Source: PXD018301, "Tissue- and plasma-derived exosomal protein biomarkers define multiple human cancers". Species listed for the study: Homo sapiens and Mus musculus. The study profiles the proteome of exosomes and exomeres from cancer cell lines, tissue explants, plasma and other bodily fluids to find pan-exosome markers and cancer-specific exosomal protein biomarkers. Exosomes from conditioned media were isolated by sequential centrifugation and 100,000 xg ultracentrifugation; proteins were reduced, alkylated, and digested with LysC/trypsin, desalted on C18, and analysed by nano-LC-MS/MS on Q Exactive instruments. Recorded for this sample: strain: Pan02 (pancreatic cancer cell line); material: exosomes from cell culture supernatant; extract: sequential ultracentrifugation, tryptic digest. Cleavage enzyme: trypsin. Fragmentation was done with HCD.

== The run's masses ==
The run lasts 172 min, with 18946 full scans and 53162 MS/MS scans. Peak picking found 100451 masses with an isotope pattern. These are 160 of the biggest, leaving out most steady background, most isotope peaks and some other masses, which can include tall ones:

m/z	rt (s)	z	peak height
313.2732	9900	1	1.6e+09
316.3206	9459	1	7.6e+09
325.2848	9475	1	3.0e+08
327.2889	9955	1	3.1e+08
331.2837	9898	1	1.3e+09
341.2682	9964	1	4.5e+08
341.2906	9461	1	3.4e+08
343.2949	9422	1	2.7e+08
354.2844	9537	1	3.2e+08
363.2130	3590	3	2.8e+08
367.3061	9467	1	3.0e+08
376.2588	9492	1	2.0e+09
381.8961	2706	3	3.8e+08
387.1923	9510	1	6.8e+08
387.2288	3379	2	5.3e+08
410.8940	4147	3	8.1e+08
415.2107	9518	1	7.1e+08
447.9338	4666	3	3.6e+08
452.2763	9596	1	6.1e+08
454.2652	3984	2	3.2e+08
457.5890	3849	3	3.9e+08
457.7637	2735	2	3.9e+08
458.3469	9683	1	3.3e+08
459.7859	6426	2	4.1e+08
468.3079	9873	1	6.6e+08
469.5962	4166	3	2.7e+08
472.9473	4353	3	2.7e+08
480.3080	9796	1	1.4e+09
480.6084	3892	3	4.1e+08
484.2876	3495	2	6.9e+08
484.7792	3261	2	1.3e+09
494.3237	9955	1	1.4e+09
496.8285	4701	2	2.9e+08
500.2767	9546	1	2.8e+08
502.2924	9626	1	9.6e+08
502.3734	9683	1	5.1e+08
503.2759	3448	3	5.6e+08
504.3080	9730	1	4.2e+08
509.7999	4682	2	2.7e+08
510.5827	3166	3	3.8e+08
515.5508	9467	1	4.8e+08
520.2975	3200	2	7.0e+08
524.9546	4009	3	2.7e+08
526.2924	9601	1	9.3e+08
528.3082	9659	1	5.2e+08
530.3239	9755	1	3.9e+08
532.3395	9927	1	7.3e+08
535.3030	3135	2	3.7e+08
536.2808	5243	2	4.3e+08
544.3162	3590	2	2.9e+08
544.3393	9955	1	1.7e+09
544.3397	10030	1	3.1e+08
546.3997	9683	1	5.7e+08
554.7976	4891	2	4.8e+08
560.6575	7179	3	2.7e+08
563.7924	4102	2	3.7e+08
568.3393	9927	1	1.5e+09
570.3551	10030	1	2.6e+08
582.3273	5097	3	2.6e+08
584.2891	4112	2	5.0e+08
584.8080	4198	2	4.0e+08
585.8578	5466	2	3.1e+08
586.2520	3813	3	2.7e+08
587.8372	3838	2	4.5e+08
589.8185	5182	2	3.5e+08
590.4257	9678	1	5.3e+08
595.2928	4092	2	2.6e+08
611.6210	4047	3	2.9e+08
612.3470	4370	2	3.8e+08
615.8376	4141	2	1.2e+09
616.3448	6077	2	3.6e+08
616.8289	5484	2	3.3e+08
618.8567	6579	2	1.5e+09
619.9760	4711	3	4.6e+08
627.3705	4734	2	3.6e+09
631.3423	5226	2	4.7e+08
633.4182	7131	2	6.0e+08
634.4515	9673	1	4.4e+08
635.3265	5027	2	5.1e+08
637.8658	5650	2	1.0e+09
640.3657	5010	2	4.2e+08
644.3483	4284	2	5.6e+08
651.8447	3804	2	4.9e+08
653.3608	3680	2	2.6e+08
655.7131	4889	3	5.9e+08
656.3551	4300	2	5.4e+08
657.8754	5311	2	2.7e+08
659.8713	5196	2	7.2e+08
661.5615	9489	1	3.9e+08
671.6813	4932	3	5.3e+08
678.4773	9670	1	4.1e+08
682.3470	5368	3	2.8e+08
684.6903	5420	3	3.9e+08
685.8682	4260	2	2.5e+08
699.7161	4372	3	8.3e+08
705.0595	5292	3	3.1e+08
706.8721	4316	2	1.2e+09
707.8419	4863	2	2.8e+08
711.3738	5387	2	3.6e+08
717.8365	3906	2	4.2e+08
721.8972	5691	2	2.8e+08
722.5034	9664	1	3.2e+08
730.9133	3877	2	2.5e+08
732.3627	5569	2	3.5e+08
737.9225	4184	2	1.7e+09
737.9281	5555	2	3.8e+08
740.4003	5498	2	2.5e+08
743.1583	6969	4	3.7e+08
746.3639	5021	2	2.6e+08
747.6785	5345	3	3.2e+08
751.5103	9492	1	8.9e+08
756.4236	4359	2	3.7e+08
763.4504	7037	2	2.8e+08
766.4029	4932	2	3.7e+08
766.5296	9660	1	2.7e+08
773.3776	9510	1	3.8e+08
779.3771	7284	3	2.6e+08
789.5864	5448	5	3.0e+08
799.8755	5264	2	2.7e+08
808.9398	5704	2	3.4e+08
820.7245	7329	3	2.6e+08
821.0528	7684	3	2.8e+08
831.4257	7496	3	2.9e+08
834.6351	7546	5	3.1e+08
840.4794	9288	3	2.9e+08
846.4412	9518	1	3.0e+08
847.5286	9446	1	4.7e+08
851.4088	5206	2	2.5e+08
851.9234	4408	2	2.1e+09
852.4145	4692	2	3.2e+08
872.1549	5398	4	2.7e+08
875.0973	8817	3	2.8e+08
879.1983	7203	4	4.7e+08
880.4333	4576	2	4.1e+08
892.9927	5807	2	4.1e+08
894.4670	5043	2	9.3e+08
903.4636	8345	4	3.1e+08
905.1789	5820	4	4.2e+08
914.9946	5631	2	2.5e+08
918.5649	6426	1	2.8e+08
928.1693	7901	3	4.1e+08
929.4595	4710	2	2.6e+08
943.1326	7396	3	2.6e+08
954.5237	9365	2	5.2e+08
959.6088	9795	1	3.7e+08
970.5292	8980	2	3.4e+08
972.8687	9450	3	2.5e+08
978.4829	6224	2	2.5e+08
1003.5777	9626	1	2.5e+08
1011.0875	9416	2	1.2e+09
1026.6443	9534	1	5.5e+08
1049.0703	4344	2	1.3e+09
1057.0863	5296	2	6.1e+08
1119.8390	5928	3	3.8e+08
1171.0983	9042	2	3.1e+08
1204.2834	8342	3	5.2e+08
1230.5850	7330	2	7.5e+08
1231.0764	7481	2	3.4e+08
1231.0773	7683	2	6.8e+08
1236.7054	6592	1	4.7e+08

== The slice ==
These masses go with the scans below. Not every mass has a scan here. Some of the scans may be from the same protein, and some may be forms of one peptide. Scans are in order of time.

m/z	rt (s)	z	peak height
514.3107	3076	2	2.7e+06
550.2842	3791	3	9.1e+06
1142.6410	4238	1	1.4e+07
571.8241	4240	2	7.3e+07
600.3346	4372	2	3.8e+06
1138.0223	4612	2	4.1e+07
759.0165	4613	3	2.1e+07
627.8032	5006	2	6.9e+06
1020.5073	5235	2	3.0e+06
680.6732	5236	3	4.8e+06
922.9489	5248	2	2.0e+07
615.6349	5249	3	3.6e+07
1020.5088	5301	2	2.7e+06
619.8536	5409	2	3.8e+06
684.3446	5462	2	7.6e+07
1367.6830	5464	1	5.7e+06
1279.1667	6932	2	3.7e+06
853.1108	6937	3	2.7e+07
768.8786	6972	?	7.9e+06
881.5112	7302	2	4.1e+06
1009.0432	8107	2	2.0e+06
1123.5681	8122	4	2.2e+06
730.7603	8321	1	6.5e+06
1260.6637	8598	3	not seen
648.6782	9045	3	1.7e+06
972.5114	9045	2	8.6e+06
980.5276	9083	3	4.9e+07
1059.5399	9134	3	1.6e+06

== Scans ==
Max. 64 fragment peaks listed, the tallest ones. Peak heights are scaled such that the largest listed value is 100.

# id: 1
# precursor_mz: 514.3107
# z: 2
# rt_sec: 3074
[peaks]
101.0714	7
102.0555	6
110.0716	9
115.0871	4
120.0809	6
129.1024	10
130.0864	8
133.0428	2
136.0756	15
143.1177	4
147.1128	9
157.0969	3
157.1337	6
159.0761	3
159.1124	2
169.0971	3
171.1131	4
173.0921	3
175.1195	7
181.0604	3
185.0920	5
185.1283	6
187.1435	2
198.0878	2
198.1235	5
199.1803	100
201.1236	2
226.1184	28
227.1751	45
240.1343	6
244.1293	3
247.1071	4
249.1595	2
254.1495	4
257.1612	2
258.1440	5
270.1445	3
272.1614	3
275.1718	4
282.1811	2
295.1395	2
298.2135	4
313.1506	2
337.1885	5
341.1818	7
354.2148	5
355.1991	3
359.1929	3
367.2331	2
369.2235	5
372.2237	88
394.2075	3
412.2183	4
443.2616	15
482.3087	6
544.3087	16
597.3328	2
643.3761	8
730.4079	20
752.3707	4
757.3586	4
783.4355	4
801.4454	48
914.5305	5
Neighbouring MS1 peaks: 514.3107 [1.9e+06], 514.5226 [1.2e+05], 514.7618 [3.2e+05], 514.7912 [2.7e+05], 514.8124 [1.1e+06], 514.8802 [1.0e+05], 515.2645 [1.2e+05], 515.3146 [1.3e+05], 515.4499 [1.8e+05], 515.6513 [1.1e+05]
Identified fragments:
m/z 147.1128: y_1 +K
m/z 275.1718: y_2 +Q
m/z 372.2237: y_3 +P
m/z 443.2616: y_4 +A
m/z 544.3087: y_5 +T
m/z 643.3761: y_6 +V
m/z 730.4079: y_7 +S
m/z 801.4454: y_8 +A
m/z 914.5305: y_9 +L
m/z 227.1751: b_2 +LL
m/z 298.2135: b_3 +A
m/z 129.1024: y_1-H2O
m/z 130.0864: y_1-NH3
m/z 257.1612: y_2-H2O
m/z 258.1440: y_2-NH3
m/z 354.2148: y_3-H2O
m/z 355.1991: y_3-NH3
m/z 783.4355: y_8-H2O
m/z 367.2331: b_4-H2O
m/z 199.1803: a_2
m/z 157.1337: internal LA-CO
m/z 159.0761: internal AS
m/z 169.0971: internal AP
m/z 173.0921: internal TA
m/z 185.1283: internal LA
m/z 198.1235: internal PQ-CO
m/z 201.1236: internal VT
m/z 226.1184: internal PQ
m/z 254.1495: internal LAS-H2O
m/z 270.1445: internal TAP
m/z 272.1614: internal LAS
m/z 359.1929: internal ASVT
m/z 101.0714: immonium Q
Candidate peptides: {"LLASVTAPQK": "99%"}
Source protein: Pigment epithelium-derived factor (SERPINF1, Q95121, Bos taurus), a common contaminant

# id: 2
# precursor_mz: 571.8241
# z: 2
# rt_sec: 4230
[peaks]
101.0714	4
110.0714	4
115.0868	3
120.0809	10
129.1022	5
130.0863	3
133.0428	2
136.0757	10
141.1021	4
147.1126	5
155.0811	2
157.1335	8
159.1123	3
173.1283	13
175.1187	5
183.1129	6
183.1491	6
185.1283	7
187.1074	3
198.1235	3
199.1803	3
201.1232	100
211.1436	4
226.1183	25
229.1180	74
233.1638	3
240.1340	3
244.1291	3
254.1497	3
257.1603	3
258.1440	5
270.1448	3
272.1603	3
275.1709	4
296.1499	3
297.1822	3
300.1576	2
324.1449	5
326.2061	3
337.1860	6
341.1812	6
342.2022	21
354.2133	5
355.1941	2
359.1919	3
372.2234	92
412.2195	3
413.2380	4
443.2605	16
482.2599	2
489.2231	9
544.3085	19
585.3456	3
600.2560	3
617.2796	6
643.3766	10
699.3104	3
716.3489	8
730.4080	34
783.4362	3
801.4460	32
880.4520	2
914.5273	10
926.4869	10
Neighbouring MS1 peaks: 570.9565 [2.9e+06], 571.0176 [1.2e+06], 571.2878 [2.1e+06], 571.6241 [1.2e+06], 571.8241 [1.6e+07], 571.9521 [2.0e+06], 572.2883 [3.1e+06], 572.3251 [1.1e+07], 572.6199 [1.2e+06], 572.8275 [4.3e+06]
Compared with scan 1, the neutral mass is about 115.03 Da heavier. Recurring here: scan 1's y_2, y_3, y_4, y_5, y_6, y_7, y_8 and y_9. Moved by the same mass: scan 1's b_2 to 342.2022 (b_3 here), b_3 to 413.2380 (b_4 here).
Identified fragments:
m/z 147.1126: y_1 +K
m/z 275.1709: y_2 +Q
m/z 372.2234: y_3 +P
m/z 443.2605: y_4 +A
m/z 544.3085: y_5 +T
m/z 643.3766: y_6 +V
m/z 730.4080: y_7 +S
m/z 801.4460: y_8 +A
m/z 914.5273: y_9 +L
m/z 229.1180: b_2 +DL
m/z 342.2022: b_3 +L
m/z 413.2380: b_4 +A
m/z 129.1022: y_1-H2O
m/z 130.0863: y_1-NH3
m/z 257.1603: y_2-H2O
m/z 258.1440: y_2-NH3
m/z 354.2133: y_3-H2O
m/z 355.1941: y_3-NH3
m/z 783.4362: y_8-H2O
m/z 482.2599: b_5-H2O
m/z 201.1232: a_2
m/z 157.1335: internal LA-CO
m/z 159.1123: internal SV-CO
m/z 185.1283: internal LA
m/z 187.1074: internal SV
m/z 198.1235: internal PQ-CO
m/z 226.1183: internal PQ
m/z 254.1497: internal LAS-H2O
m/z 270.1448: internal TAP
m/z 272.1603: internal LAS
m/z 359.1919: internal ASVT
m/z 101.0714: immonium Q
Candidate peptides: {"DLLASVTAPQK": "99%"}
Source protein: Pigment epithelium-derived factor (SERPINF1, Q95121, Bos taurus), a common contaminant

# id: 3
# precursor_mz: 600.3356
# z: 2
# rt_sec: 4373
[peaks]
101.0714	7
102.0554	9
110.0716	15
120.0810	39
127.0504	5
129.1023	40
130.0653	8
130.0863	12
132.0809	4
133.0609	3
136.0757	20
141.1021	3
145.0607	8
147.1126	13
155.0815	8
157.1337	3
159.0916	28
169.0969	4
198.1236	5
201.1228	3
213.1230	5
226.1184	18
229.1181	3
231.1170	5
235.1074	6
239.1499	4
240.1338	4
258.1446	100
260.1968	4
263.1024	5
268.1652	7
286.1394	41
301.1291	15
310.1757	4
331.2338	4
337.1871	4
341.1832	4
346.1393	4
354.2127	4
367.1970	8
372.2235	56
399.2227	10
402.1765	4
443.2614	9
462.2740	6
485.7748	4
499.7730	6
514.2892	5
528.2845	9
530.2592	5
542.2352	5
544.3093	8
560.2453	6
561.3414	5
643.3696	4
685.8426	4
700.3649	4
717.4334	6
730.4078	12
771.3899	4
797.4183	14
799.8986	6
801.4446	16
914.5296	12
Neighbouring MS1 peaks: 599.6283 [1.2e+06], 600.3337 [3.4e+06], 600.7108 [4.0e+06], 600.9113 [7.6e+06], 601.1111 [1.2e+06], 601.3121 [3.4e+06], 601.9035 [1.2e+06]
Compared with scan 2, this peptide measures about 57.02 Da heavier. The peaks in common include scan 2's y_1, y_3, y_4, y_5, y_7, y_8 and y_9. Moved by the same mass: that scan's b_2 to 286.1394, b_3 to 399.2227.
Identified fragments:
m/z 147.1126: y_1 +K
m/z 372.2235: y_3 +PQ
m/z 443.2614: y_4 +A
m/z 544.3093: y_5 +T
m/z 730.4078: y_7 +SV
m/z 801.4446: y_8 +A
m/z 914.5296: y_9 +L
m/z 286.1394: b_2 +[Carbamidomethyl]-DL
m/z 399.2227: b_3 +L
m/z 129.1023: y_1-H2O
m/z 130.0863: y_1-NH3
m/z 354.2127: y_3-H2O
m/z 145.0607: a_1
m/z 258.1446: a_2
m/z 141.1021: internal AP-CO
m/z 169.0969: internal AP
m/z 198.1236: internal PQ-CO
m/z 201.1228: internal VT
m/z 226.1184: internal PQ
m/z 101.0714: immonium Q
Candidate peptides: {"[Carbamidomethyl]-DLLASVTAPQK": "55%", "D[Carbamidomethyl]LLASVTAPQK": "15%"}
These differ only in where the modification sits.
Source protein: Pigment epithelium-derived factor (SERPINF1, Q95121, Bos taurus), a common contaminant, if the peptide is right

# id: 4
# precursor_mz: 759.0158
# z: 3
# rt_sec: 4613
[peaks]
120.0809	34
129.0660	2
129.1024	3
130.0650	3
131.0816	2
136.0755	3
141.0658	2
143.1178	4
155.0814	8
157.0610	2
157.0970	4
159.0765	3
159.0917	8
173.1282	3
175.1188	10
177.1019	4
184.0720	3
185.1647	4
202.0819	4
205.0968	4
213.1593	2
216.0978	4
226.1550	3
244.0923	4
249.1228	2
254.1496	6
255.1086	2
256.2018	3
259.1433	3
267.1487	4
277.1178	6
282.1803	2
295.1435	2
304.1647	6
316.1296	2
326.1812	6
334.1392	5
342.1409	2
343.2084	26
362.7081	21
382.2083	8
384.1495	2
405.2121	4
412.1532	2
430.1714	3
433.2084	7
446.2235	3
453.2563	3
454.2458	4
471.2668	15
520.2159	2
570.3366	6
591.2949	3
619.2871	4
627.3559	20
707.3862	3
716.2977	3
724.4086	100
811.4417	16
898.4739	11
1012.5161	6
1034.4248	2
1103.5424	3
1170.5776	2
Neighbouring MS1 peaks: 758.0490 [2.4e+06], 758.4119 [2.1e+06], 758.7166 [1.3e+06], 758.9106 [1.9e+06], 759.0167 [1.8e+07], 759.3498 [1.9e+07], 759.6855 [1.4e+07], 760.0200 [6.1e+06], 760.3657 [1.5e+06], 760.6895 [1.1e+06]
Identified fragments:
m/z 175.1188: y_1 +R
m/z 343.2084: y_3 +PA
m/z 471.2668: y_4 +Q
m/z 570.3366: y_5 +V
m/z 627.3559: y_6 +G
m/z 724.4086: y_7 +P
m/z 362.7081: y_7 2+
m/z 811.4417: y_8 +S
m/z 898.4739: y_9 +S
m/z 1012.5161: y_10 +N
m/z 1170.5776: y_12 +GT
m/z 157.0970: b_2 +VG
m/z 304.1647: b_3 +F
m/z 433.2084: b_4 +E
m/z 619.2871: b_5 +W
m/z 1034.4248: b_9
m/z 326.1812: y_3-NH3
m/z 453.2563: y_4-H2O
m/z 707.3862: y_7-NH3
m/z 716.2977: b_6-NH3
m/z 129.1024: a_2
m/z 405.2121: a_4
m/z 591.2949: a_5
m/z 129.0660: internal GA
m/z 131.0816: internal GT-CO
m/z 141.0658: internal GT-H2O
m/z 155.0814: internal PG
m/z 159.0765: internal GT
m/z 177.1019: internal GF-CO
m/z 184.0720: internal NS-H2O
m/z 202.0819: internal NS
m/z 205.0968: internal GF
m/z 216.0978: internal TN
m/z 244.0923: internal NE
m/z 249.1228: internal FE-CO
m/z 254.1496: internal PGV
m/z 277.1178: internal FE
m/z 316.1296: internal EW
m/z 334.1392: internal GFE
m/z 382.2083: internal PGVQ
m/z 430.1714: internal EWN
m/z 520.2159: internal GFEW
m/z 120.0809: immonium F
m/z 159.0917: immonium W
Candidate peptides: {"VGFEWNEDGAGTNSSPGVQPAR": "99%"}
Source protein: Pigment epithelium-derived factor (SERPINF1, Q95121, Bos taurus), a common contaminant

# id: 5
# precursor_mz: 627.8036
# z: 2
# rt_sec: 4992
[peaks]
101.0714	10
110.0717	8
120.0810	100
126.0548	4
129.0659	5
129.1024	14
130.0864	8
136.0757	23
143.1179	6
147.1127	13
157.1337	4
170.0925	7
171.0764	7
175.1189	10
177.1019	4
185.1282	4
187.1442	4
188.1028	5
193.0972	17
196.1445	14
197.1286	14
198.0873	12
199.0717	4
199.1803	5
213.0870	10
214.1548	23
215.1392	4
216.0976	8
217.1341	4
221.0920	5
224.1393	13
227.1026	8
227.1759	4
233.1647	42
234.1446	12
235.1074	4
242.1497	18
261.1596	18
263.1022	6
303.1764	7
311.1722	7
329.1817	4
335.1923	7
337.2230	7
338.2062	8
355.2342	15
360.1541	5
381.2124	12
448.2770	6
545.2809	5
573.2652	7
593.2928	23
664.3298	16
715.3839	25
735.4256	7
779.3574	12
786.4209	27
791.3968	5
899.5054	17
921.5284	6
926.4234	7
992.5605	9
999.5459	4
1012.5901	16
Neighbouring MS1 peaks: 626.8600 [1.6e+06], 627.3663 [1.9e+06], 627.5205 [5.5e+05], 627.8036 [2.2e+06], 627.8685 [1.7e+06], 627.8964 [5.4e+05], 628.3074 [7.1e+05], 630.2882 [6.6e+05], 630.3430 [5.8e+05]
Identified fragments:
m/z 147.1127: y_1 +K
m/z 234.1446: y_2 +S
m/z 381.2124: y_3 +F
m/z 593.2928: y_5 +PD
m/z 664.3298: y_6 +A
m/z 779.3574: y_7 +D
m/z 926.4234: y_8 +F
m/z 216.0976: b_2 +QS
m/z 329.1817: b_3 +L
m/z 129.1024: y_1-H2O
m/z 130.0864: y_1-NH3
m/z 198.0873: b_2-H2O
m/z 199.0717: b_2-NH3
m/z 311.1722: b_3-H2O
m/z 573.2652: b_5-H2O
m/z 101.0714: a_1
m/z 188.1028: a_2
m/z 360.1541: internal PDF
m/z 120.0810: immonium F
Candidate peptides: {"QSLFDAPDFSK": "99%"}
Source protein: Pigment epithelium-derived factor (SERPINF1, Q95121, Bos taurus), a common contaminant

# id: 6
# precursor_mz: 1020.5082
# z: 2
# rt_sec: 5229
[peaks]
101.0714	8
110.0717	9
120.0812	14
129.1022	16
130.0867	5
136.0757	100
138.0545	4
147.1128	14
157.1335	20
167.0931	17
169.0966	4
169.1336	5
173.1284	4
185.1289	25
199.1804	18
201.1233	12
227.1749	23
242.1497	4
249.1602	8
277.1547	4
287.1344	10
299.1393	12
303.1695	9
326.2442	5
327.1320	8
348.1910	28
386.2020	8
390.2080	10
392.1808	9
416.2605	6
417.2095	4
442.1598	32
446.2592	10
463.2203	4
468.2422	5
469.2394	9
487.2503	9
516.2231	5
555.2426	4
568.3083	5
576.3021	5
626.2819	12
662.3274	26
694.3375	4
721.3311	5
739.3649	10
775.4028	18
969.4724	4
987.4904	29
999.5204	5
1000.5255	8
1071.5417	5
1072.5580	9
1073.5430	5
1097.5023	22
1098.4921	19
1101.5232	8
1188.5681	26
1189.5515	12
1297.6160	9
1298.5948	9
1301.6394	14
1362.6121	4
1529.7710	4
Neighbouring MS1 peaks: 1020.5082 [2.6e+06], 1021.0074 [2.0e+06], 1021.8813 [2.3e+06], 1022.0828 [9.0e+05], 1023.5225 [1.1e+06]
Identified fragments:
m/z 147.1128: y_1 +K
m/z 468.2422: y_4 +GTY
m/z 662.3274: y_5 +H[Carbamidomethyl]
m/z 775.4028: y_6 +I
m/z 987.4904: y_8 +PD
m/z 1101.5232: y_9 +N
m/z 1188.5681: y_10 +S
m/z 1301.6394: y_11 +I
m/z 1529.7710: y_13 +DL
m/z 185.1289: b_2 +AL
m/z 348.1910: b_3 +Y
m/z 626.2819: b_5 +YD
m/z 739.3649: b_6 +L
m/z 129.1022: y_1-H2O
m/z 130.0867: y_1-NH3
m/z 969.4724: y_8-H2O
m/z 157.1335: a_2
m/z 173.1284: internal IS-CO
m/z 199.1804: internal LI-CO
m/z 201.1233: internal IS
m/z 227.1749: internal LI
m/z 249.1602: internal LY-CO
m/z 277.1547: internal LY
m/z 299.1393: internal YY-CO
m/z 327.1320: internal YY
m/z 392.1808: internal YDL
m/z 442.1598: internal YYD
m/z 516.2231: internal H[Carbamidomethyl]GTY
m/z 555.2426: internal LYYD
m/z 110.0717: immonium H
m/z 136.0757: immonium Y
Candidate peptides: {"ALYYDLISNPDIH[Carbamidomethyl]GTYK": "75%"}
Source protein: Pigment epithelium-derived factor (SERPINF1, Q95121, Bos taurus), a common contaminant, if the peptide is right

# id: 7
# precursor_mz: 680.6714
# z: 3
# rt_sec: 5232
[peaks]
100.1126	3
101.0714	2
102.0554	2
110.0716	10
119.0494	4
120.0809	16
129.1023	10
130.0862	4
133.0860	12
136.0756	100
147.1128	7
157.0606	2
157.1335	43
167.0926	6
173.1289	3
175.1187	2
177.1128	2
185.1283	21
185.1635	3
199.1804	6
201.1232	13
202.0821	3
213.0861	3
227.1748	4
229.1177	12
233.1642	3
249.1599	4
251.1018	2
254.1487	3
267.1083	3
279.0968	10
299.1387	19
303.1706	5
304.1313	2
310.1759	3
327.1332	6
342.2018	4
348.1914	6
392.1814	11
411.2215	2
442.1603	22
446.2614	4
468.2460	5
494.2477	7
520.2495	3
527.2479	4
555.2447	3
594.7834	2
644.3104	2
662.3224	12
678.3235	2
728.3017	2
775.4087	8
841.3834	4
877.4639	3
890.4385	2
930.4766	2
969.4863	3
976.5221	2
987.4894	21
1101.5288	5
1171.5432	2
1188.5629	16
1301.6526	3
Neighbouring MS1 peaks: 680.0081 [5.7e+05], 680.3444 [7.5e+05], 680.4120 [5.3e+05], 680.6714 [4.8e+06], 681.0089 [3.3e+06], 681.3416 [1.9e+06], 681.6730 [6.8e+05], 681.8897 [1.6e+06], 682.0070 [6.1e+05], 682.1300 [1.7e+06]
Identified fragments:
m/z 147.1128: y_1 +K
m/z 310.1759: y_2 +Y
m/z 411.2215: y_3 +T
m/z 468.2460: y_4 +G
m/z 662.3224: y_5 +H[Carbamidomethyl]
m/z 775.4087: y_6 +I
m/z 890.4385: y_7 +D
m/z 987.4894: y_8 +P
m/z 494.2477: y_8 2+
m/z 1101.5288: y_9 +N
m/z 1188.5629: y_10 +S
m/z 594.7834: y_10 2+
m/z 1301.6526: y_11 +I
m/z 185.1283: b_2 +AL
m/z 348.1914: b_3 +Y
m/z 129.1023: y_1-H2O
m/z 130.0862: y_1-NH3
m/z 644.3104: y_5-H2O
m/z 969.4863: y_8-H2O
m/z 1171.5432: y_10-NH3
m/z 157.1335: a_2
m/z 173.1289: internal IS-CO
m/z 199.1804: internal LI-CO
m/z 201.1232: internal IS
m/z 202.0821: internal SN
m/z 213.0861: internal PD
m/z 227.1748: internal LI
m/z 229.1177: internal DL
m/z 251.1018: internal YD-CO
m/z 279.0968: internal YD
m/z 299.1387: internal YY-CO
m/z 327.1332: internal YY
m/z 342.2018: internal DLI
m/z 392.1814: internal YDL
m/z 442.1603: internal YYD
m/z 520.2495: internal PDIH[Carbamidomethyl]
m/z 555.2447: internal LYYD
m/z 678.3235: internal PDIH[Carbamidomethyl]GT
m/z 110.0716: immonium H
m/z 136.0756: immonium Y
Candidate peptides: {"ALYYDLISNPDIH[Carbamidomethyl]GTYK": "90%"}
Source protein: Pigment epithelium-derived factor (SERPINF1, Q95121, Bos taurus), a common contaminant

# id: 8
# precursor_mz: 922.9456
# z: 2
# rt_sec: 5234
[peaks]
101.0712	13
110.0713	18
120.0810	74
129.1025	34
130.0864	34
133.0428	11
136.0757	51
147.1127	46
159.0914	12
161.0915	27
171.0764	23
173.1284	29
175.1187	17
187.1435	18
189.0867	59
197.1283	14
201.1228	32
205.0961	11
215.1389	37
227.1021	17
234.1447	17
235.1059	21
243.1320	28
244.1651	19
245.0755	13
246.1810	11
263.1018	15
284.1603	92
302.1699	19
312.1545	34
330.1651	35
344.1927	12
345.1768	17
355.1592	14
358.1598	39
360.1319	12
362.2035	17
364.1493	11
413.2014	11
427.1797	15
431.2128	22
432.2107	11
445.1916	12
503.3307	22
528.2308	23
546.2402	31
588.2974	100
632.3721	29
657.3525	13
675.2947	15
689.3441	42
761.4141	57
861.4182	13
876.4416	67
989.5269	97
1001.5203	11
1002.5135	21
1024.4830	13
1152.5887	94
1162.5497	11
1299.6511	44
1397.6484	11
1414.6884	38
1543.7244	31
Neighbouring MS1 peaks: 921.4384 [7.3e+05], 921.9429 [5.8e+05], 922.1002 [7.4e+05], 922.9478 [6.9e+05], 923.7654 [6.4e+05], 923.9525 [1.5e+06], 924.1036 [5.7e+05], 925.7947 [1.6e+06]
Identified fragments:
m/z 147.1127: y_1 +K
m/z 246.1810: y_2 +V
m/z 503.3307: y_4 +RT
m/z 632.3721: y_5 +E
m/z 761.4141: y_6 +E
m/z 876.4416: y_7 +D
m/z 989.5269: y_8 +L
m/z 1152.5887: y_9 +Y
m/z 1299.6511: y_10 +F
m/z 1414.6884: y_11 +D
m/z 1543.7244: y_12 +E
m/z 189.0867: b_2 +TS
m/z 302.1699: b_3 +L
m/z 431.2128: b_4 +E
m/z 546.2402: b_5 +D
m/z 129.1025: y_1-H2O
m/z 130.0864: y_1-NH3
m/z 1397.6484: y_11-NH3
m/z 171.0764: b_2-H2O
m/z 284.1603: b_3-H2O
m/z 413.2014: b_4-H2O
m/z 528.2308: b_5-H2O
m/z 675.2947: b_6-H2O
m/z 161.0915: a_2
m/z 173.1284: internal SL-CO
m/z 201.1228: internal SL
m/z 215.1389: internal LE-CO
m/z 235.1059: internal DF-CO
m/z 243.1320: internal LE
m/z 245.0755: internal ED
m/z 263.1018: internal DF
m/z 312.1545: internal SLE-H2O
m/z 330.1651: internal SLE
m/z 358.1598: internal LED
m/z 445.1916: internal SLED
m/z 120.0810: immonium F
m/z 136.0757: immonium Y
Candidate peptides: {"TSLEDFYLDEERTVK": "99%"}
Source protein: Pigment epithelium-derived factor (SERPINF1, Q95121, Bos taurus), a common contaminant

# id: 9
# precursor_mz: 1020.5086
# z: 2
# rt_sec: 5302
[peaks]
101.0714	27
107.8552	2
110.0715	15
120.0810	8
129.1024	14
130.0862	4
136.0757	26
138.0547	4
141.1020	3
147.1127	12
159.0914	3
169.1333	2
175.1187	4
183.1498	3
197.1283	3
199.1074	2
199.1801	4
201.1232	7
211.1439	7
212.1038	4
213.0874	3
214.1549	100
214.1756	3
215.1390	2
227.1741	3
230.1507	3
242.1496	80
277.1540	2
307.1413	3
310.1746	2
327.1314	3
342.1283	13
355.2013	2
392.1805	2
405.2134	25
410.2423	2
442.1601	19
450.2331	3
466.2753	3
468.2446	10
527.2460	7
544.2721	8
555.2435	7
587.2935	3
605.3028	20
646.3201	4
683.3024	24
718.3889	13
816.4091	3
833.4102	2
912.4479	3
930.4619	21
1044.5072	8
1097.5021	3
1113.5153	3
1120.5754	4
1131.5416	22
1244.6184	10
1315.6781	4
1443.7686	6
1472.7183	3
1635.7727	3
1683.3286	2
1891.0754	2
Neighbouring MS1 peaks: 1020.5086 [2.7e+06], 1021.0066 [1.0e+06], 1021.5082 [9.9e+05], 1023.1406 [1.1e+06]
The same neutral mass as scan 7, at another charge. A modification may sit on another residue here, which would move the fragments between the two sites. Recurring here: scan 7's y_1, y_2 and y_4.
Identified fragments:
m/z 147.1127: y_1 +K
m/z 310.1746: y_2 +Y
m/z 468.2446: y_4 +GT
m/z 605.3028: y_5 +H
m/z 718.3889: y_6 +I
m/z 833.4102: y_7 +D
m/z 930.4619: y_8 +P
m/z 1044.5072: y_9 +N
m/z 1131.5416: y_10 +S
m/z 1244.6184: y_11 +I
m/z 1472.7183: y_13 +DL
m/z 1635.7727: y_14 +Y
m/z 242.1496: b_2 +[Carbamidomethyl]-AL
m/z 405.2134: b_3 +Y
m/z 683.3024: b_5 +YD
m/z 129.1024: y_1-H2O
m/z 130.0862: y_1-NH3
m/z 450.2331: y_4-H2O
m/z 587.2935: y_5-H2O
m/z 912.4479: y_8-H2O
m/z 1113.5153: y_10-H2O
m/z 101.0714: a_1
m/z 214.1549: a_2
m/z 199.1801: internal LI-CO
m/z 201.1232: internal IS
m/z 212.1038: internal NP
m/z 213.0874: internal PD
m/z 227.1741: internal LI
m/z 277.1540: internal LY
m/z 327.1314: internal YY
m/z 392.1805: internal YDL
m/z 442.1601: internal YYD
m/z 555.2435: internal LYYD
m/z 110.0715: immonium H
m/z 136.0757: immonium Y
Candidate peptides: {"[Carbamidomethyl]-ALYYDLISNPDIHGTYK": "75%"}
Source protein: Pigment epithelium-derived factor (SERPINF1, Q95121, Bos taurus), a common contaminant, if the peptide is right

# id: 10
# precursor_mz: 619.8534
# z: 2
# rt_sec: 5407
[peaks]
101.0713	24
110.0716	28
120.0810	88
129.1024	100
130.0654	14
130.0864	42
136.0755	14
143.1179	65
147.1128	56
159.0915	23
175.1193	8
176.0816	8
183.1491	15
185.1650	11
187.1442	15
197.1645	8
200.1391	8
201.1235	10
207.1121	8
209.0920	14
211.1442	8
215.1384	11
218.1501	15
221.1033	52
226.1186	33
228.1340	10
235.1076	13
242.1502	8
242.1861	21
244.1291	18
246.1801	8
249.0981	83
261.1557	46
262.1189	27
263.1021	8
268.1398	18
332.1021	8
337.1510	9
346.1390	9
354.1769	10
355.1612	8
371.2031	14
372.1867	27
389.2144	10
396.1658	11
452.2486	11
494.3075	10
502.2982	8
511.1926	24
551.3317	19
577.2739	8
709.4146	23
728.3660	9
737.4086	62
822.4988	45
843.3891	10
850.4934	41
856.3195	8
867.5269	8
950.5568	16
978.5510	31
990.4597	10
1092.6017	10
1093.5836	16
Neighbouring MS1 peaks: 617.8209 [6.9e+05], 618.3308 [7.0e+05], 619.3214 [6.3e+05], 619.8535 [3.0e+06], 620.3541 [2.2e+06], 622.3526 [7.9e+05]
Identified fragments:
m/z 147.1128: y_1 +K
m/z 261.1557: y_2 +N
m/z 389.2144: y_3 +Q
m/z 502.2982: y_4 +I
m/z 268.1398: b_2 +[Gln->pyro-Glu]-QR
m/z 494.3075: b_4 +LL
m/z 551.3317: b_5 +G
m/z 737.4086: b_6 +W
m/z 850.4934: b_7 +I
m/z 978.5510: b_8 +Q
m/z 1092.6017: b_9 +N
m/z 129.1024: y_1-H2O
m/z 130.0864: y_1-NH3
m/z 244.1291: y_2-NH3
m/z 371.2031: y_3-H2O
m/z 372.1867: y_3-NH3
m/z 728.3660: y_6-NH3
m/z 709.4146: a_6
m/z 822.4988: a_7
m/z 950.5568: a_8
m/z 101.0713: immonium Q
m/z 159.0915: immonium W
Candidate peptides: {"[Gln->pyro-Glu]-QRLLGWIQNK": "99%"}
Source protein: Filamin-A (Flna, Q8BTM8) (or a close relative)

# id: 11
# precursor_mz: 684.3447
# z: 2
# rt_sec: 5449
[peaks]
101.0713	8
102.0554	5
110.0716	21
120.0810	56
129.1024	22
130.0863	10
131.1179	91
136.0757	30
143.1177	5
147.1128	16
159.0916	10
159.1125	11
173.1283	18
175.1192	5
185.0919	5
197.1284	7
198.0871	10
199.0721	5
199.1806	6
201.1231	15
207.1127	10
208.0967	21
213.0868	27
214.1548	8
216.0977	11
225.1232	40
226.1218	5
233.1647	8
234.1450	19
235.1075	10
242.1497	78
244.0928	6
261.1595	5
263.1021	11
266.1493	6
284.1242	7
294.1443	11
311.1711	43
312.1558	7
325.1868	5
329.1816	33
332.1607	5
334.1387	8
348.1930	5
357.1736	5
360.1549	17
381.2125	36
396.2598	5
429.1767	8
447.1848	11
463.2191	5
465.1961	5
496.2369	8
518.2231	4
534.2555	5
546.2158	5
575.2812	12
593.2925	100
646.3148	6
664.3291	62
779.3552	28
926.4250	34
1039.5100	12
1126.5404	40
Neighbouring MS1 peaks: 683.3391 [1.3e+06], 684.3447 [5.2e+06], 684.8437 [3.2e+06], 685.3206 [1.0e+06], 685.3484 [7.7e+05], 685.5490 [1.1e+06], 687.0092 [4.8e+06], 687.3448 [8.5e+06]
Against scan 5, the neutral mass is about 113.08 Da heavier. The peaks in common include scan 5's y_1, y_2, y_3, y_5, y_6, y_7 and y_8. Moved by the same mass: that scan's b_2 to 329.1816 (b_3 here).
Identified fragments:
m/z 147.1128: y_1 +K
m/z 234.1450: y_2 +S
m/z 381.2125: y_3 +F
m/z 496.2369: y_4 +D
m/z 593.2925: y_5 +P
m/z 664.3291: y_6 +A
m/z 779.3552: y_7 +D
m/z 926.4250: y_8 +F
m/z 1039.5100: y_9 +L
m/z 1126.5404: y_10 +S
m/z 242.1497: b_2 +LQ
m/z 329.1816: b_3 +S
m/z 129.1024: y_1-H2O
m/z 130.0863: y_1-NH3
m/z 575.2812: y_5-H2O
m/z 646.3148: y_6-H2O
m/z 225.1232: b_2-NH3
m/z 311.1711: b_3-H2O
m/z 312.1558: b_3-NH3
m/z 214.1548: a_2
m/z 173.1283: internal SL-CO
m/z 185.0919: internal PD-CO
m/z 198.0871: internal QS-H2O
m/z 201.1231: internal SL
m/z 207.1127: internal FS-CO
m/z 213.0868: internal PD
m/z 216.0977: internal QS
m/z 233.1647: internal LF-CO
m/z 235.1075: internal FS
m/z 261.1595: internal LF
m/z 263.1021: internal FD
m/z 284.1242: internal DAP
m/z 334.1387: internal FDA
m/z 348.1930: internal SLF
m/z 360.1549: internal PDF
m/z 447.1848: internal PDFS
m/z 463.2191: internal SLFD
m/z 101.0713: immonium Q
m/z 120.0810: immonium F
Candidate peptides: {"LQSLFDAPDFSK": "99%"}
Source protein: Pigment epithelium-derived factor (SERPINF1, Q95121, Bos taurus), a common contaminant

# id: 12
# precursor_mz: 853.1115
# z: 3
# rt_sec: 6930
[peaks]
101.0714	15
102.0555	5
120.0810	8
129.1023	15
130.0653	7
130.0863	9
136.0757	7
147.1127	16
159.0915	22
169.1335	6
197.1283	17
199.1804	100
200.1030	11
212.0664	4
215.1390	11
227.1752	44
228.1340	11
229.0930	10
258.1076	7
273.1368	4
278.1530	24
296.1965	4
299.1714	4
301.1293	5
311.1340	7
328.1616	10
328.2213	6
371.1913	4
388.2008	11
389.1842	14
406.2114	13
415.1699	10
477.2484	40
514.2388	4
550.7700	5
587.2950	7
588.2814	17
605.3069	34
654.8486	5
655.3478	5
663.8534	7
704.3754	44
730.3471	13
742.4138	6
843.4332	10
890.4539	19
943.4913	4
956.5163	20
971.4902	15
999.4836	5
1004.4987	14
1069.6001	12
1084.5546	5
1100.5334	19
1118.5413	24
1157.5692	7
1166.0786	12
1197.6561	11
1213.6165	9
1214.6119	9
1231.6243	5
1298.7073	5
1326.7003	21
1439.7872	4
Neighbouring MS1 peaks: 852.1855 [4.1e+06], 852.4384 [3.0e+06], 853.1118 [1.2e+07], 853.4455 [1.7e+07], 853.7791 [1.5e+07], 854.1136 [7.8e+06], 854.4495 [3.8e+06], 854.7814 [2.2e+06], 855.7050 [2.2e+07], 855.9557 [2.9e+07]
Identified fragments:
m/z 147.1127: y_1 +K
m/z 278.1530: y_2 +M
m/z 406.2114: y_3 +Q
m/z 477.2484: y_4 +A
m/z 605.3069: y_5 +Q
m/z 704.3754: y_6 +V
m/z 890.4539: y_7 +W
m/z 1004.4987: y_8 +N
m/z 1118.5413: y_9 +N
m/z 1231.6243: y_10 +I
m/z 1166.0786: y_20 2+
m/z 227.1752: b_2 +IL
m/z 328.2213: b_3 +T
m/z 742.4138: b_7
m/z 956.5163: b_9 +VD
m/z 1069.6001: b_10 +L
m/z 1197.6561: b_11 +Q
m/z 1326.7003: b_12 +E
m/z 663.8534: b_12 2+
m/z 1439.7872: b_13 +I
m/z 129.1023: y_1-H2O
m/z 130.0863: y_1-NH3
m/z 388.2008: y_3-H2O
m/z 389.1842: y_3-NH3
m/z 588.2814: y_5-NH3
m/z 1157.5692: y_20-NH3 2+
m/z 1213.6165: y_21-H2O 2+
m/z 654.8486: b_12-H2O 2+
m/z 199.1804: a_2
m/z 1298.7073: a_12
m/z 197.1283: internal LT-H2O
m/z 200.1030: internal QA
m/z 215.1390: internal LT
m/z 228.1340: internal IN
m/z 229.0930: internal NN
m/z 258.1076: internal QE
m/z 273.1368: internal NW-CO
m/z 299.1714: internal VQA
m/z 301.1293: internal NW
m/z 328.1616: internal QAQ
m/z 371.1913: internal LQE
m/z 415.1699: internal NNW
m/z 514.2388: internal NNWV
m/z 101.0714: immonium Q
m/z 102.0555: immonium E
m/z 159.0915: immonium W
m/z 655.3478: b_12-H2O 2+ isotope
Candidate peptides: {"ILTGNSRVDLQEINNWVQAQMK": "99%"}
Source protein: Pigment epithelium-derived factor (SERPINF1, Q95121, Bos taurus), a common contaminant

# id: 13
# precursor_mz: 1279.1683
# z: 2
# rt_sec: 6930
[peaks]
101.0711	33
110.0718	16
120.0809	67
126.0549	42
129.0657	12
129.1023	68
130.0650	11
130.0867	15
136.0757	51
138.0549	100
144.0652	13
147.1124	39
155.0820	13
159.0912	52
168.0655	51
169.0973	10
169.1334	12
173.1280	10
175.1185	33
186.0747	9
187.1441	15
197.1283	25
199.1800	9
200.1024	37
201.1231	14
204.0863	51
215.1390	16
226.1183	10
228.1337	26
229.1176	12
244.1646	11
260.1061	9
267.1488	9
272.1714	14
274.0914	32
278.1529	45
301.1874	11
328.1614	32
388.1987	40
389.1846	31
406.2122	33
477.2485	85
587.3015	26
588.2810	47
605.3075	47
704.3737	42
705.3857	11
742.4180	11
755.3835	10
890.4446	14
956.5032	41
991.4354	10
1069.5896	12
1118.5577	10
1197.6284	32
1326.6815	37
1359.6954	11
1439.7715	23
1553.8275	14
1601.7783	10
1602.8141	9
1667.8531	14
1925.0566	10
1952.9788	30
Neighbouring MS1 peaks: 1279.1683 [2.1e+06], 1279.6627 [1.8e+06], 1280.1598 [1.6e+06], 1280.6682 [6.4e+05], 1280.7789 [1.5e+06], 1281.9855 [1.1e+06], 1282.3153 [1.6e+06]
Same neutral mass as scan 12, in a different charge state and at about the same time. The peaks in common include scan 12's y_1, y_2, y_3, y_4, y_5, y_6, y_7 and y_9.
Identified fragments:
m/z 147.1124: y_1 +K
m/z 278.1529: y_2 +M
m/z 406.2122: y_3 +Q
m/z 477.2485: y_4 +A
m/z 605.3075: y_5 +Q
m/z 704.3737: y_6 +V
m/z 890.4446: y_7 +W
m/z 1118.5577: y_9 +NN
m/z 742.4180: b_7
m/z 956.5032: b_9 +VD
m/z 1069.5896: b_10 +L
m/z 1326.6815: b_12 +QE
m/z 1439.7715: b_13 +I
m/z 1553.8275: b_14 +N
m/z 1667.8531: b_15 +N
m/z 129.1023: y_1-H2O
m/z 130.0867: y_1-NH3
m/z 388.1987: y_3-H2O
m/z 389.1846: y_3-NH3
m/z 588.2810: y_5-NH3
m/z 199.1800: a_2
m/z 328.1614: internal QAQ
m/z 101.0711: immonium Q
m/z 159.0912: immonium W
Candidate peptides: {"ILTGNSRVDLQEINNWVQAQMK": "95%"}
Source protein: Pigment epithelium-derived factor (SERPINF1, Q95121, Bos taurus), a common contaminant

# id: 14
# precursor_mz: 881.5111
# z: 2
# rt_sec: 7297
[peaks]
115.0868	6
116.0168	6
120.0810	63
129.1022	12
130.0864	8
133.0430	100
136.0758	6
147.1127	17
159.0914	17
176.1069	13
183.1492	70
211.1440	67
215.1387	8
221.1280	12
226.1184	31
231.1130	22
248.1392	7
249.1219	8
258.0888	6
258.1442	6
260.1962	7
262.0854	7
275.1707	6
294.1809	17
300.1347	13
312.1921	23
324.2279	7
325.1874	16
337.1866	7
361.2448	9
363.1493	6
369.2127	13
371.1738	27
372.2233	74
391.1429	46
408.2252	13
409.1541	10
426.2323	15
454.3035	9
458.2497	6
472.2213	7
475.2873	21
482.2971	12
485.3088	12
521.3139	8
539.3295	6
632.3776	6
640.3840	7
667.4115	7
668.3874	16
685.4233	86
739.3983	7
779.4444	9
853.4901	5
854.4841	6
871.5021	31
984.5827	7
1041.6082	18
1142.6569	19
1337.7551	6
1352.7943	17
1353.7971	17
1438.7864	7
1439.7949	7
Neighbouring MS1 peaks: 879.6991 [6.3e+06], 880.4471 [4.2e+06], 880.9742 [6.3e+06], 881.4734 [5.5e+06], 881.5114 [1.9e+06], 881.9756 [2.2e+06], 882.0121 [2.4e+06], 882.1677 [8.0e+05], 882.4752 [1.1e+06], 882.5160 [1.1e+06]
Identified fragments:
m/z 147.1127: y_1 +K
m/z 275.1707: y_2 +Q
m/z 372.2233: y_3 +P
m/z 485.3088: y_4 +L
m/z 632.3776: y_5 +F
m/z 779.4444: y_6 +F
m/z 1337.7551: y_12
m/z 1438.7864: y_13 +T
m/z 211.1440: b_2 +LP
m/z 324.2279: b_3 +L
m/z 482.2971: b_5 +TG
m/z 129.1022: y_1-H2O
m/z 130.0864: y_1-NH3
m/z 258.1442: y_2-NH3
m/z 739.3983: b_8-H2O
m/z 183.1492: a_2
m/z 454.3035: a_5
m/z 294.1809: internal PLT-H2O
m/z 312.1921: internal PLT
m/z 369.2127: internal PLTG
m/z 408.2252: internal IFF
m/z 521.3139: internal IIFF
m/z 120.0810: immonium F
m/z 1439.7949: y_13 isotope
Candidate peptides: {"LPLTGSTSIIFFLPQK": "99%"}
Source protein: Pigment epithelium-derived factor (SERPINF1, Q95121, Bos taurus), a common contaminant

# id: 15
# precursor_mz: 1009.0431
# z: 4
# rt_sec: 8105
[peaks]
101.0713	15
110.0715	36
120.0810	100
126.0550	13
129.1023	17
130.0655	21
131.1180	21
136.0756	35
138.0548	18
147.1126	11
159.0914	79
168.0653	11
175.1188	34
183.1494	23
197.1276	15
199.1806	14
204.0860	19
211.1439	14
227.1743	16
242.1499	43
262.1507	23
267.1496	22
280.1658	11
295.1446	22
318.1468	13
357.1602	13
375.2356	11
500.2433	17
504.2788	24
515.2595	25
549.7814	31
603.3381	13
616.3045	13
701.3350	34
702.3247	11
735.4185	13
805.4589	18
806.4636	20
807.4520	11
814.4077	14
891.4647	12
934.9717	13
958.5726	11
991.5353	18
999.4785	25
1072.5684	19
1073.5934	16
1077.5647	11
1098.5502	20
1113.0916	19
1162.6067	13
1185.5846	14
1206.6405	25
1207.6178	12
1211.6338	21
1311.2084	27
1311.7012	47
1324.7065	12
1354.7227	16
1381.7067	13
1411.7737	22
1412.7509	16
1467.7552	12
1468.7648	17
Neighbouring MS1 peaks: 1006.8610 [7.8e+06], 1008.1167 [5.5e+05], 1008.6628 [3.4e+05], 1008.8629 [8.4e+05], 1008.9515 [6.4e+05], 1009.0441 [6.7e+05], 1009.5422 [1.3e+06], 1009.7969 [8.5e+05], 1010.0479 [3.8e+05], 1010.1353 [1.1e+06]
Identified fragments:
m/z 175.1188: y_1 +R
m/z 891.4647: y_16 2+
m/z 934.9717: y_17 2+ +S
m/z 991.5353: y_18 2+ +L
m/z 1077.5647: y_20 2+ +TA
m/z 1113.0916: y_21 2+ +A
m/z 1162.6067: y_22 2+ +V
m/z 1311.2084: y_25 2+ +PLS
m/z 1354.7227: y_26 2+ +S
m/z 1073.5934: y_31 3+
m/z 1311.7012: y_38 3+
m/z 616.3045: b_6
m/z 814.4077: b_8 +PT
m/z 999.4785: b_10 +AN
m/z 500.2433: b_10 2+
m/z 1098.5502: b_11 +V
m/z 549.7814: b_11 2+
m/z 1211.6338: b_12 +L
m/z 1324.7065: b_13 +L
m/z 1411.7737: b_14 +S
m/z 120.0810: b_2-NH3 2+
m/z 242.1499: internal LGA
m/z 515.2595: internal EQRT
m/z 101.0713: immonium Q
m/z 110.0715: immonium H
Candidate peptides: {"VRSGESPTANVLLSPLSVATALSALSLGAEQRTESNIHR at M+1": "90%"}
Source protein: Pigment epithelium-derived factor (SERPINF1, Q95121, Bos taurus), a common contaminant

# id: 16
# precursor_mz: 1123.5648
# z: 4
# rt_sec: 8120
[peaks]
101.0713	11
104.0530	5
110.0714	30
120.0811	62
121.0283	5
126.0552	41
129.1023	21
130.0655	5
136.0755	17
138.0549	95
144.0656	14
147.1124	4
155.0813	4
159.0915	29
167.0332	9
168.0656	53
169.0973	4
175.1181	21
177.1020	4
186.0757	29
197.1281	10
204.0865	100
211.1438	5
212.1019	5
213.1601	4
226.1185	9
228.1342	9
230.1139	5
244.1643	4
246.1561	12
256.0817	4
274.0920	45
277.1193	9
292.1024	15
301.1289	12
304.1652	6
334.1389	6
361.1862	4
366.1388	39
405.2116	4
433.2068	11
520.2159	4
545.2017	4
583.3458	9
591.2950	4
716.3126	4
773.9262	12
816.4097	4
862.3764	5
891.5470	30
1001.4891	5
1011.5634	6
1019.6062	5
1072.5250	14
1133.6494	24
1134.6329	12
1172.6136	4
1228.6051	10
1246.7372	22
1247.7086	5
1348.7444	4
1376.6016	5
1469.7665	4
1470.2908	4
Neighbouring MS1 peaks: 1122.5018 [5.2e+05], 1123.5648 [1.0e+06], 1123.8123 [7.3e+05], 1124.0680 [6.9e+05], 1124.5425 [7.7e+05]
Identified fragments:
m/z 175.1181: y_1 +R
m/z 891.5470: y_7
m/z 1019.6062: y_8 +Q
m/z 1133.6494: y_9 +N
m/z 1246.7372: y_10 +L
m/z 773.9262: y_12 2+ +YH
m/z 304.1652: b_3 +VGF
m/z 433.2068: b_4 +E
m/z 862.3764: b_7 +WNE
m/z 716.3126: b_6-NH3
m/z 129.1023: a_2
m/z 405.2116: a_4
m/z 212.1019: internal AGT-H2O
m/z 230.1139: internal AGT
m/z 334.1389: internal GFE
m/z 545.2017: internal WNED
m/z 101.0713: immonium Q
m/z 110.0714: immonium H
m/z 120.0811: immonium F
m/z 136.0755: immonium Y
m/z 159.0915: immonium W
Candidate peptides: {"VGFEWNEDGAGTNSSPGVQPARLTFPLDYHLNQPFIFVLR at M+2": "50%"}
Source protein: Pigment epithelium-derived factor (SERPINF1, Q95121, Bos taurus), a common contaminant, if the peptide is right

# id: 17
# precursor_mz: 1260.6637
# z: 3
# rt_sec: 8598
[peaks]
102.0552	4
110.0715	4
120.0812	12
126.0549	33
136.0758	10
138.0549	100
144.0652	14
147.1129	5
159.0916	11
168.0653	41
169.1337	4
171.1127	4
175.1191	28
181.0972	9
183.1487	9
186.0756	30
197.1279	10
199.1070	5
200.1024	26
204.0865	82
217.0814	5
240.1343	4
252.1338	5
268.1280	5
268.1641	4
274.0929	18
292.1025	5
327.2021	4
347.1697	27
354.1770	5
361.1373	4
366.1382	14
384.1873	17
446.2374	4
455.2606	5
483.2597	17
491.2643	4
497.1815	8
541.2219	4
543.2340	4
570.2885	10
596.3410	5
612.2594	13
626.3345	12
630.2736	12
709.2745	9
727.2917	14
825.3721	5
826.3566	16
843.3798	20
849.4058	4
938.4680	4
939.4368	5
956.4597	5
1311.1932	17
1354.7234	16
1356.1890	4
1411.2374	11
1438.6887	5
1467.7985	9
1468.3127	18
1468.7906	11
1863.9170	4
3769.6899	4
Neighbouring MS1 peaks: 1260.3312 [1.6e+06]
Identified fragments:
m/z 175.1191: y_1 +R
m/z 626.3345: y_5
m/z 1311.1932: y_25 2+
m/z 1354.7234: y_26 2+ +S
m/z 1411.2374: y_27 2+ +L
m/z 1467.7985: y_28 2+ +L
m/z 361.1373: b_4
m/z 630.2736: b_7 +PTA
m/z 843.3798: b_9 +NV
m/z 956.4597: b_10 +L
m/z 541.2219: b_6-H2O
m/z 612.2594: b_7-H2O
m/z 727.2917: b_8-NH3
m/z 825.3721: b_9-H2O
m/z 826.3566: b_9-NH3
m/z 938.4680: b_10-H2O
m/z 939.4368: b_10-NH3
m/z 327.2021: internal NVL
m/z 384.1873: internal PTAN
m/z 596.3410: internal PTANVL
m/z 102.0552: immonium E
m/z 110.0715: immonium H
m/z 1468.3127: y_28 2+ isotope
Candidate peptides: {"SGESPTANVLLSPLSVATALSALSLGAEQRTESNIHR at M+3": "60%"}
Source protein: Pigment epithelium-derived factor (SERPINF1, Q95121, Bos taurus), a common contaminant, if the peptide is right

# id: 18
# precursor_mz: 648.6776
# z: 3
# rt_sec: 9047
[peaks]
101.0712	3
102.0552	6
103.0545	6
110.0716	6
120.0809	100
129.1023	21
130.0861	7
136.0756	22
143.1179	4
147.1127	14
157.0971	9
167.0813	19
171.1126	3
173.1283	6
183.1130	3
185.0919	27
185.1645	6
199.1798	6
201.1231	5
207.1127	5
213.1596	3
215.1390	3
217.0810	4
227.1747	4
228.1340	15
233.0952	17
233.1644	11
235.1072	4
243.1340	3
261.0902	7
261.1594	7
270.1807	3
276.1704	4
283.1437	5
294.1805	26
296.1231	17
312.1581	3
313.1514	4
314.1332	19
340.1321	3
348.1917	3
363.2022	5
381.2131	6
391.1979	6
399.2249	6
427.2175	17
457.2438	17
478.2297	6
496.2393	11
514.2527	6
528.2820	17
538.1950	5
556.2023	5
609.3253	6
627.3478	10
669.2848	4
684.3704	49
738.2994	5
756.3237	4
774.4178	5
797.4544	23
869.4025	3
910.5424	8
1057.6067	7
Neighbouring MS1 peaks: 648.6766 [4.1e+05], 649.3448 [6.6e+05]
Identified fragments:
m/z 147.1127: y_1 +K
m/z 294.1805: y_2 +F
m/z 457.2438: y_3 +Y
m/z 528.2820: y_4 +A
m/z 627.3478: y_5 +V
m/z 684.3704: y_6 +G
m/z 797.4544: y_7 +L
m/z 910.5424: y_8 +L
m/z 1057.6067: y_9 +F
m/z 261.0902: b_2 +EM
m/z 129.1023: y_1-H2O
m/z 130.0861: y_1-NH3
m/z 276.1704: y_2-H2O
m/z 340.1321: b_3-H2O
m/z 556.2023: b_5-H2O
m/z 669.2848: b_6-H2O
m/z 756.3237: b_7-H2O
m/z 869.4025: b_8-H2O
m/z 102.0552: a_1
m/z 233.0952: a_2
m/z 143.1179: internal LG-CO
m/z 157.0971: internal GV
m/z 167.0813: internal PS-H2O
m/z 171.1126: internal LG
m/z 173.1283: internal IS-CO
m/z 183.1130: internal IS-H2O
m/z 185.0919: internal PS
m/z 199.1798: internal LL-CO
m/z 201.1231: internal IS
m/z 207.1127: internal AY-CO
m/z 215.1390: internal EI-CO
m/z 217.0810: internal SE
m/z 227.1747: internal LL
m/z 228.1340: internal GVA
m/z 233.1644: internal IF-CO
m/z 235.1072: internal AY
m/z 243.1340: internal EI
m/z 261.1594: internal IF
m/z 270.1807: internal LGV
m/z 296.1231: internal PSE-H2O
m/z 314.1332: internal PSE
m/z 348.1917: internal SIF
m/z 391.1979: internal GVAY
m/z 427.2175: internal PSEI
m/z 514.2527: internal PSEIS
m/z 120.0809: immonium F
m/z 136.0756: immonium Y
Candidate peptides: {"EMPSEISIFLLGVAYFK": "99%"}
Source protein: Pigment epithelium-derived factor (SERPINF1, Q95121, Bos taurus), a common contaminant

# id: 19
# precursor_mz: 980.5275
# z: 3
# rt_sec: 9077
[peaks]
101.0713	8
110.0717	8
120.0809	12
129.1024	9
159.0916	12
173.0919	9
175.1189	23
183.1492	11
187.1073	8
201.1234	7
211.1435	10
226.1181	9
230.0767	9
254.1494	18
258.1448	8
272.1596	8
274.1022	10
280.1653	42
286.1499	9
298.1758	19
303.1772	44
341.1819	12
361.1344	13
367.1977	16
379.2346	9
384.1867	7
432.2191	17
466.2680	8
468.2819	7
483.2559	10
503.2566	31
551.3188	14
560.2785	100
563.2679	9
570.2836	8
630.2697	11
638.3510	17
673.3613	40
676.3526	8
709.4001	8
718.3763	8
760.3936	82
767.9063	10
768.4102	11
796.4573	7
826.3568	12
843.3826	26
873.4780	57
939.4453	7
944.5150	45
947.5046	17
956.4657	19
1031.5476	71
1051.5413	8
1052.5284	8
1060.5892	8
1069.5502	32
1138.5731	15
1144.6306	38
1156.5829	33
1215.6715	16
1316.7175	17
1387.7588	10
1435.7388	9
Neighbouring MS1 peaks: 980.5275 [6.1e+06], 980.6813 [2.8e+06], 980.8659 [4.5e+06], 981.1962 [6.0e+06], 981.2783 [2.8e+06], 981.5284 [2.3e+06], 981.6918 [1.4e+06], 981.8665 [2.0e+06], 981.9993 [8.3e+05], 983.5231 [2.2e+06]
Identified fragments:
m/z 175.1189: y_1 +R
m/z 303.1772: y_2 +Q
m/z 432.2191: y_3 +E
m/z 503.2566: y_4 +A
m/z 560.2785: y_5 +G
m/z 673.3613: y_6 +L
m/z 760.3936: y_7 +S
m/z 873.4780: y_8 +L
m/z 944.5150: y_9 +A
m/z 1031.5476: y_10 +S
m/z 1144.6306: y_11 +L
m/z 1215.6715: y_12 +A
m/z 1316.7175: y_13 +T
m/z 1387.7588: y_14 +A
m/z 274.1022: b_3 +SGE
m/z 361.1344: b_4 +S
m/z 630.2697: b_7 +PTA
m/z 843.3826: b_9 +NV
m/z 956.4657: b_10 +L
m/z 1069.5502: b_11 +L
m/z 1156.5829: b_12 +S
m/z 286.1499: y_2-NH3
m/z 826.3568: b_9-NH3
m/z 939.4453: b_10-NH3
m/z 1051.5413: b_11-H2O
m/z 1052.5284: b_11-NH3
m/z 1138.5731: b_12-H2O
m/z 1435.7388: b_15-H2O
m/z 173.0919: internal TA
m/z 183.1492: internal PL-CO
m/z 187.1073: internal SV
m/z 201.1234: internal LS
m/z 211.1435: internal PL
m/z 254.1494: internal VAT-H2O
m/z 258.1448: internal SVA
m/z 272.1596: internal VAT
m/z 280.1653: internal LSP-H2O
m/z 298.1758: internal LSP
m/z 384.1867: internal PTAN
m/z 468.2819: internal PLSVA
m/z 483.2559: internal PTANV
m/z 101.0713: immonium Q
Candidate peptides: {"SGESPTANVLLSPLSVATALSALSLGAEQR": "99%"}
Source protein: Pigment epithelium-derived factor (SERPINF1, Q95121, Bos taurus), a common contaminant

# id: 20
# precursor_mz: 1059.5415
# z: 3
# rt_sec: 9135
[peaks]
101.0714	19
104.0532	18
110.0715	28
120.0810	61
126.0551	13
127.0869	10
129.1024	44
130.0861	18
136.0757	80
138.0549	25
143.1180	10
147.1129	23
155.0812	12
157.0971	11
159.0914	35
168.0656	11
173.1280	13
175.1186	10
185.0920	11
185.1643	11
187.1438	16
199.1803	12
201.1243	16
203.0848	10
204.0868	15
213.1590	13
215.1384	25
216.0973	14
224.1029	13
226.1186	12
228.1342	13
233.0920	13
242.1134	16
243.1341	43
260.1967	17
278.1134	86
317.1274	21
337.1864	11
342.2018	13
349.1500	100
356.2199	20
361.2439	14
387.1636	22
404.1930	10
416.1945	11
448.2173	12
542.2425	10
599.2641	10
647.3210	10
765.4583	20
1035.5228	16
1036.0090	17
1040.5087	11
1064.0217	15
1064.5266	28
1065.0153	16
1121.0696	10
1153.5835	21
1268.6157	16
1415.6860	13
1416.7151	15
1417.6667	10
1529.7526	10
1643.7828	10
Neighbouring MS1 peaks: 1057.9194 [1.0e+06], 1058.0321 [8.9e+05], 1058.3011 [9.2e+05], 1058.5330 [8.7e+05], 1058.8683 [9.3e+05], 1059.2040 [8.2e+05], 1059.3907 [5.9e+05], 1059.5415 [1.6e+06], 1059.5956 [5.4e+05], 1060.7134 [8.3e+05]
Identified fragments:
m/z 147.1129: y_1 +K
m/z 260.1967: y_2 +L
m/z 361.2439: y_3 +T
m/z 765.4583: y_6 +RTF
m/z 1040.5087: y_8 +C[Carbamidomethyl]D
m/z 1153.5835: y_9 +L
m/z 1268.6157: y_10 +D
m/z 1415.6860: y_11 +F
m/z 1643.7828: y_13 +DL
m/z 1035.5228: y_17 2+
m/z 1064.0217: y_18 2+ +G
m/z 278.1134: b_2 +YN
m/z 349.1500: b_3 +A
m/z 129.1024: y_1-H2O
m/z 130.0861: y_1-NH3
m/z 127.0869: internal GP-CO
m/z 155.0812: internal GP
m/z 157.0971: internal PS-CO
m/z 173.1280: internal SL-CO
m/z 185.0920: internal PS
m/z 185.1643: internal VL-CO
m/z 187.1438: internal TL-CO
m/z 201.1243: internal SL
m/z 203.0848: internal AM
m/z 213.1590: internal VL
m/z 215.1384: internal TL
m/z 224.1029: internal GPS-H2O
m/z 242.1134: internal GPS
m/z 243.1341: internal LE
m/z 317.1274: internal NAM
m/z 342.2018: internal VLE
m/z 356.2199: internal LEL
m/z 416.1945: internal NAMV
m/z 542.2425: internal PSLED
m/z 104.0532: immonium M
m/z 120.0810: immonium F
m/z 136.0757: immonium Y
m/z 1064.5266: y_18 2+ isotope
Candidate peptides: {"YNAMVLELLGPSLEDLFDLC[Carbamidomethyl]DRTFTLK at M+3": "98%"}
Source protein: Casein kinase I isoform gamma-1 (Csnk1g1, Q8BTH8) (or a close relative)

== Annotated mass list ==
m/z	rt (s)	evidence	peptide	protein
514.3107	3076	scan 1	LLASVTAPQK	SERPINF1 of Bos taurus, a contaminant
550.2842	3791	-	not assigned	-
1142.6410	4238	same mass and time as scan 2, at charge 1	DLLASVTAPQK	SERPINF1 of Bos taurus, a contaminant
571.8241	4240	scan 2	DLLASVTAPQK	SERPINF1 of Bos taurus, a contaminant
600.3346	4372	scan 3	[Carbamidomethyl]-DLLASVTAPQK (uncertain)	SERPINF1 of Bos taurus, a contaminant, if the peptide is right
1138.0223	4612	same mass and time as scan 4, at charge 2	VGFEWNEDGAGTNSSPGVQPAR	SERPINF1 of Bos taurus, a contaminant
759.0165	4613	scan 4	VGFEWNEDGAGTNSSPGVQPAR	SERPINF1 of Bos taurus, a contaminant
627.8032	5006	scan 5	QSLFDAPDFSK	SERPINF1 of Bos taurus, a contaminant
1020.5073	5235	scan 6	ALYYDLISNPDIH[Carbamidomethyl]GTYK (uncertain)	SERPINF1 of Bos taurus, a contaminant, if the peptide is right
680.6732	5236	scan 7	ALYYDLISNPDIH[Carbamidomethyl]GTYK	SERPINF1 of Bos taurus, a contaminant
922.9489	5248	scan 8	TSLEDFYLDEERTVK	SERPINF1 of Bos taurus, a contaminant
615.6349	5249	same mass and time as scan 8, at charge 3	TSLEDFYLDEERTVK	SERPINF1 of Bos taurus, a contaminant
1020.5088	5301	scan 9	[Carbamidomethyl]-ALYYDLISNPDIHGTYK (uncertain)	SERPINF1 of Bos taurus, a contaminant, if the peptide is right
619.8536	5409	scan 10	[Gln->pyro-Glu]-QRLLGWIQNK	Flna (or a close relative)
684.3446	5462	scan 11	LQSLFDAPDFSK	SERPINF1 of Bos taurus, a contaminant
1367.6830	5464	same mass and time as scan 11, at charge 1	LQSLFDAPDFSK	SERPINF1 of Bos taurus, a contaminant
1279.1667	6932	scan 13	ILTGNSRVDLQEINNWVQAQMK	SERPINF1 of Bos taurus, a contaminant
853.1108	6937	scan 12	ILTGNSRVDLQEINNWVQAQMK	SERPINF1 of Bos taurus, a contaminant
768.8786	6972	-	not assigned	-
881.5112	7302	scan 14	LPLTGSTSIIFFLPQK	SERPINF1 of Bos taurus, a contaminant
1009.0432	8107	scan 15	VRSGESPTANVLLSPLSVATALSALSLGAEQRTESNIHR at M+1	SERPINF1 of Bos taurus, a contaminant
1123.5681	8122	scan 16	VGFEWNEDGAGTNSSPGVQPARLTFPLDYHLNQPFIFVLR at M+2 (uncertain)	SERPINF1 of Bos taurus, a contaminant, if the peptide is right
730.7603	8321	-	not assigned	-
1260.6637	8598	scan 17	SGESPTANVLLSPLSVATALSALSLGAEQRTESNIHR at M+3 (uncertain)	SERPINF1 of Bos taurus, a contaminant, if the peptide is right
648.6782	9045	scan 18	EMPSEISIFLLGVAYFK	SERPINF1 of Bos taurus, a contaminant
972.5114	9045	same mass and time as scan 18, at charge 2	EMPSEISIFLLGVAYFK	SERPINF1 of Bos taurus, a contaminant
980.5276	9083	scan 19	SGESPTANVLLSPLSVATALSALSLGAEQR	SERPINF1 of Bos taurus, a contaminant
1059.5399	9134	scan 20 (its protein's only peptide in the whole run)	YNAMVLELLGPSLEDLFDLC[Carbamidomethyl]DRTFTLK at M+3	Csnk1g1 (or a close relative) (rests on one peptide)

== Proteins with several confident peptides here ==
- Scans 1, 2, 4, 5, 7, 8, 11, 12, 13, 14, 15, 18 and 19: 12 peptides of Pigment epithelium-derived factor (SERPINF1, Q95121, Bos taurus), a common contaminant. These scans cover residues 66-132, 166-187, 196-212, 224-238, 264-279, 332-343 and 358-379 of its 416 residues. Scans 3, 6, 9, 16 and 17 may belong here too.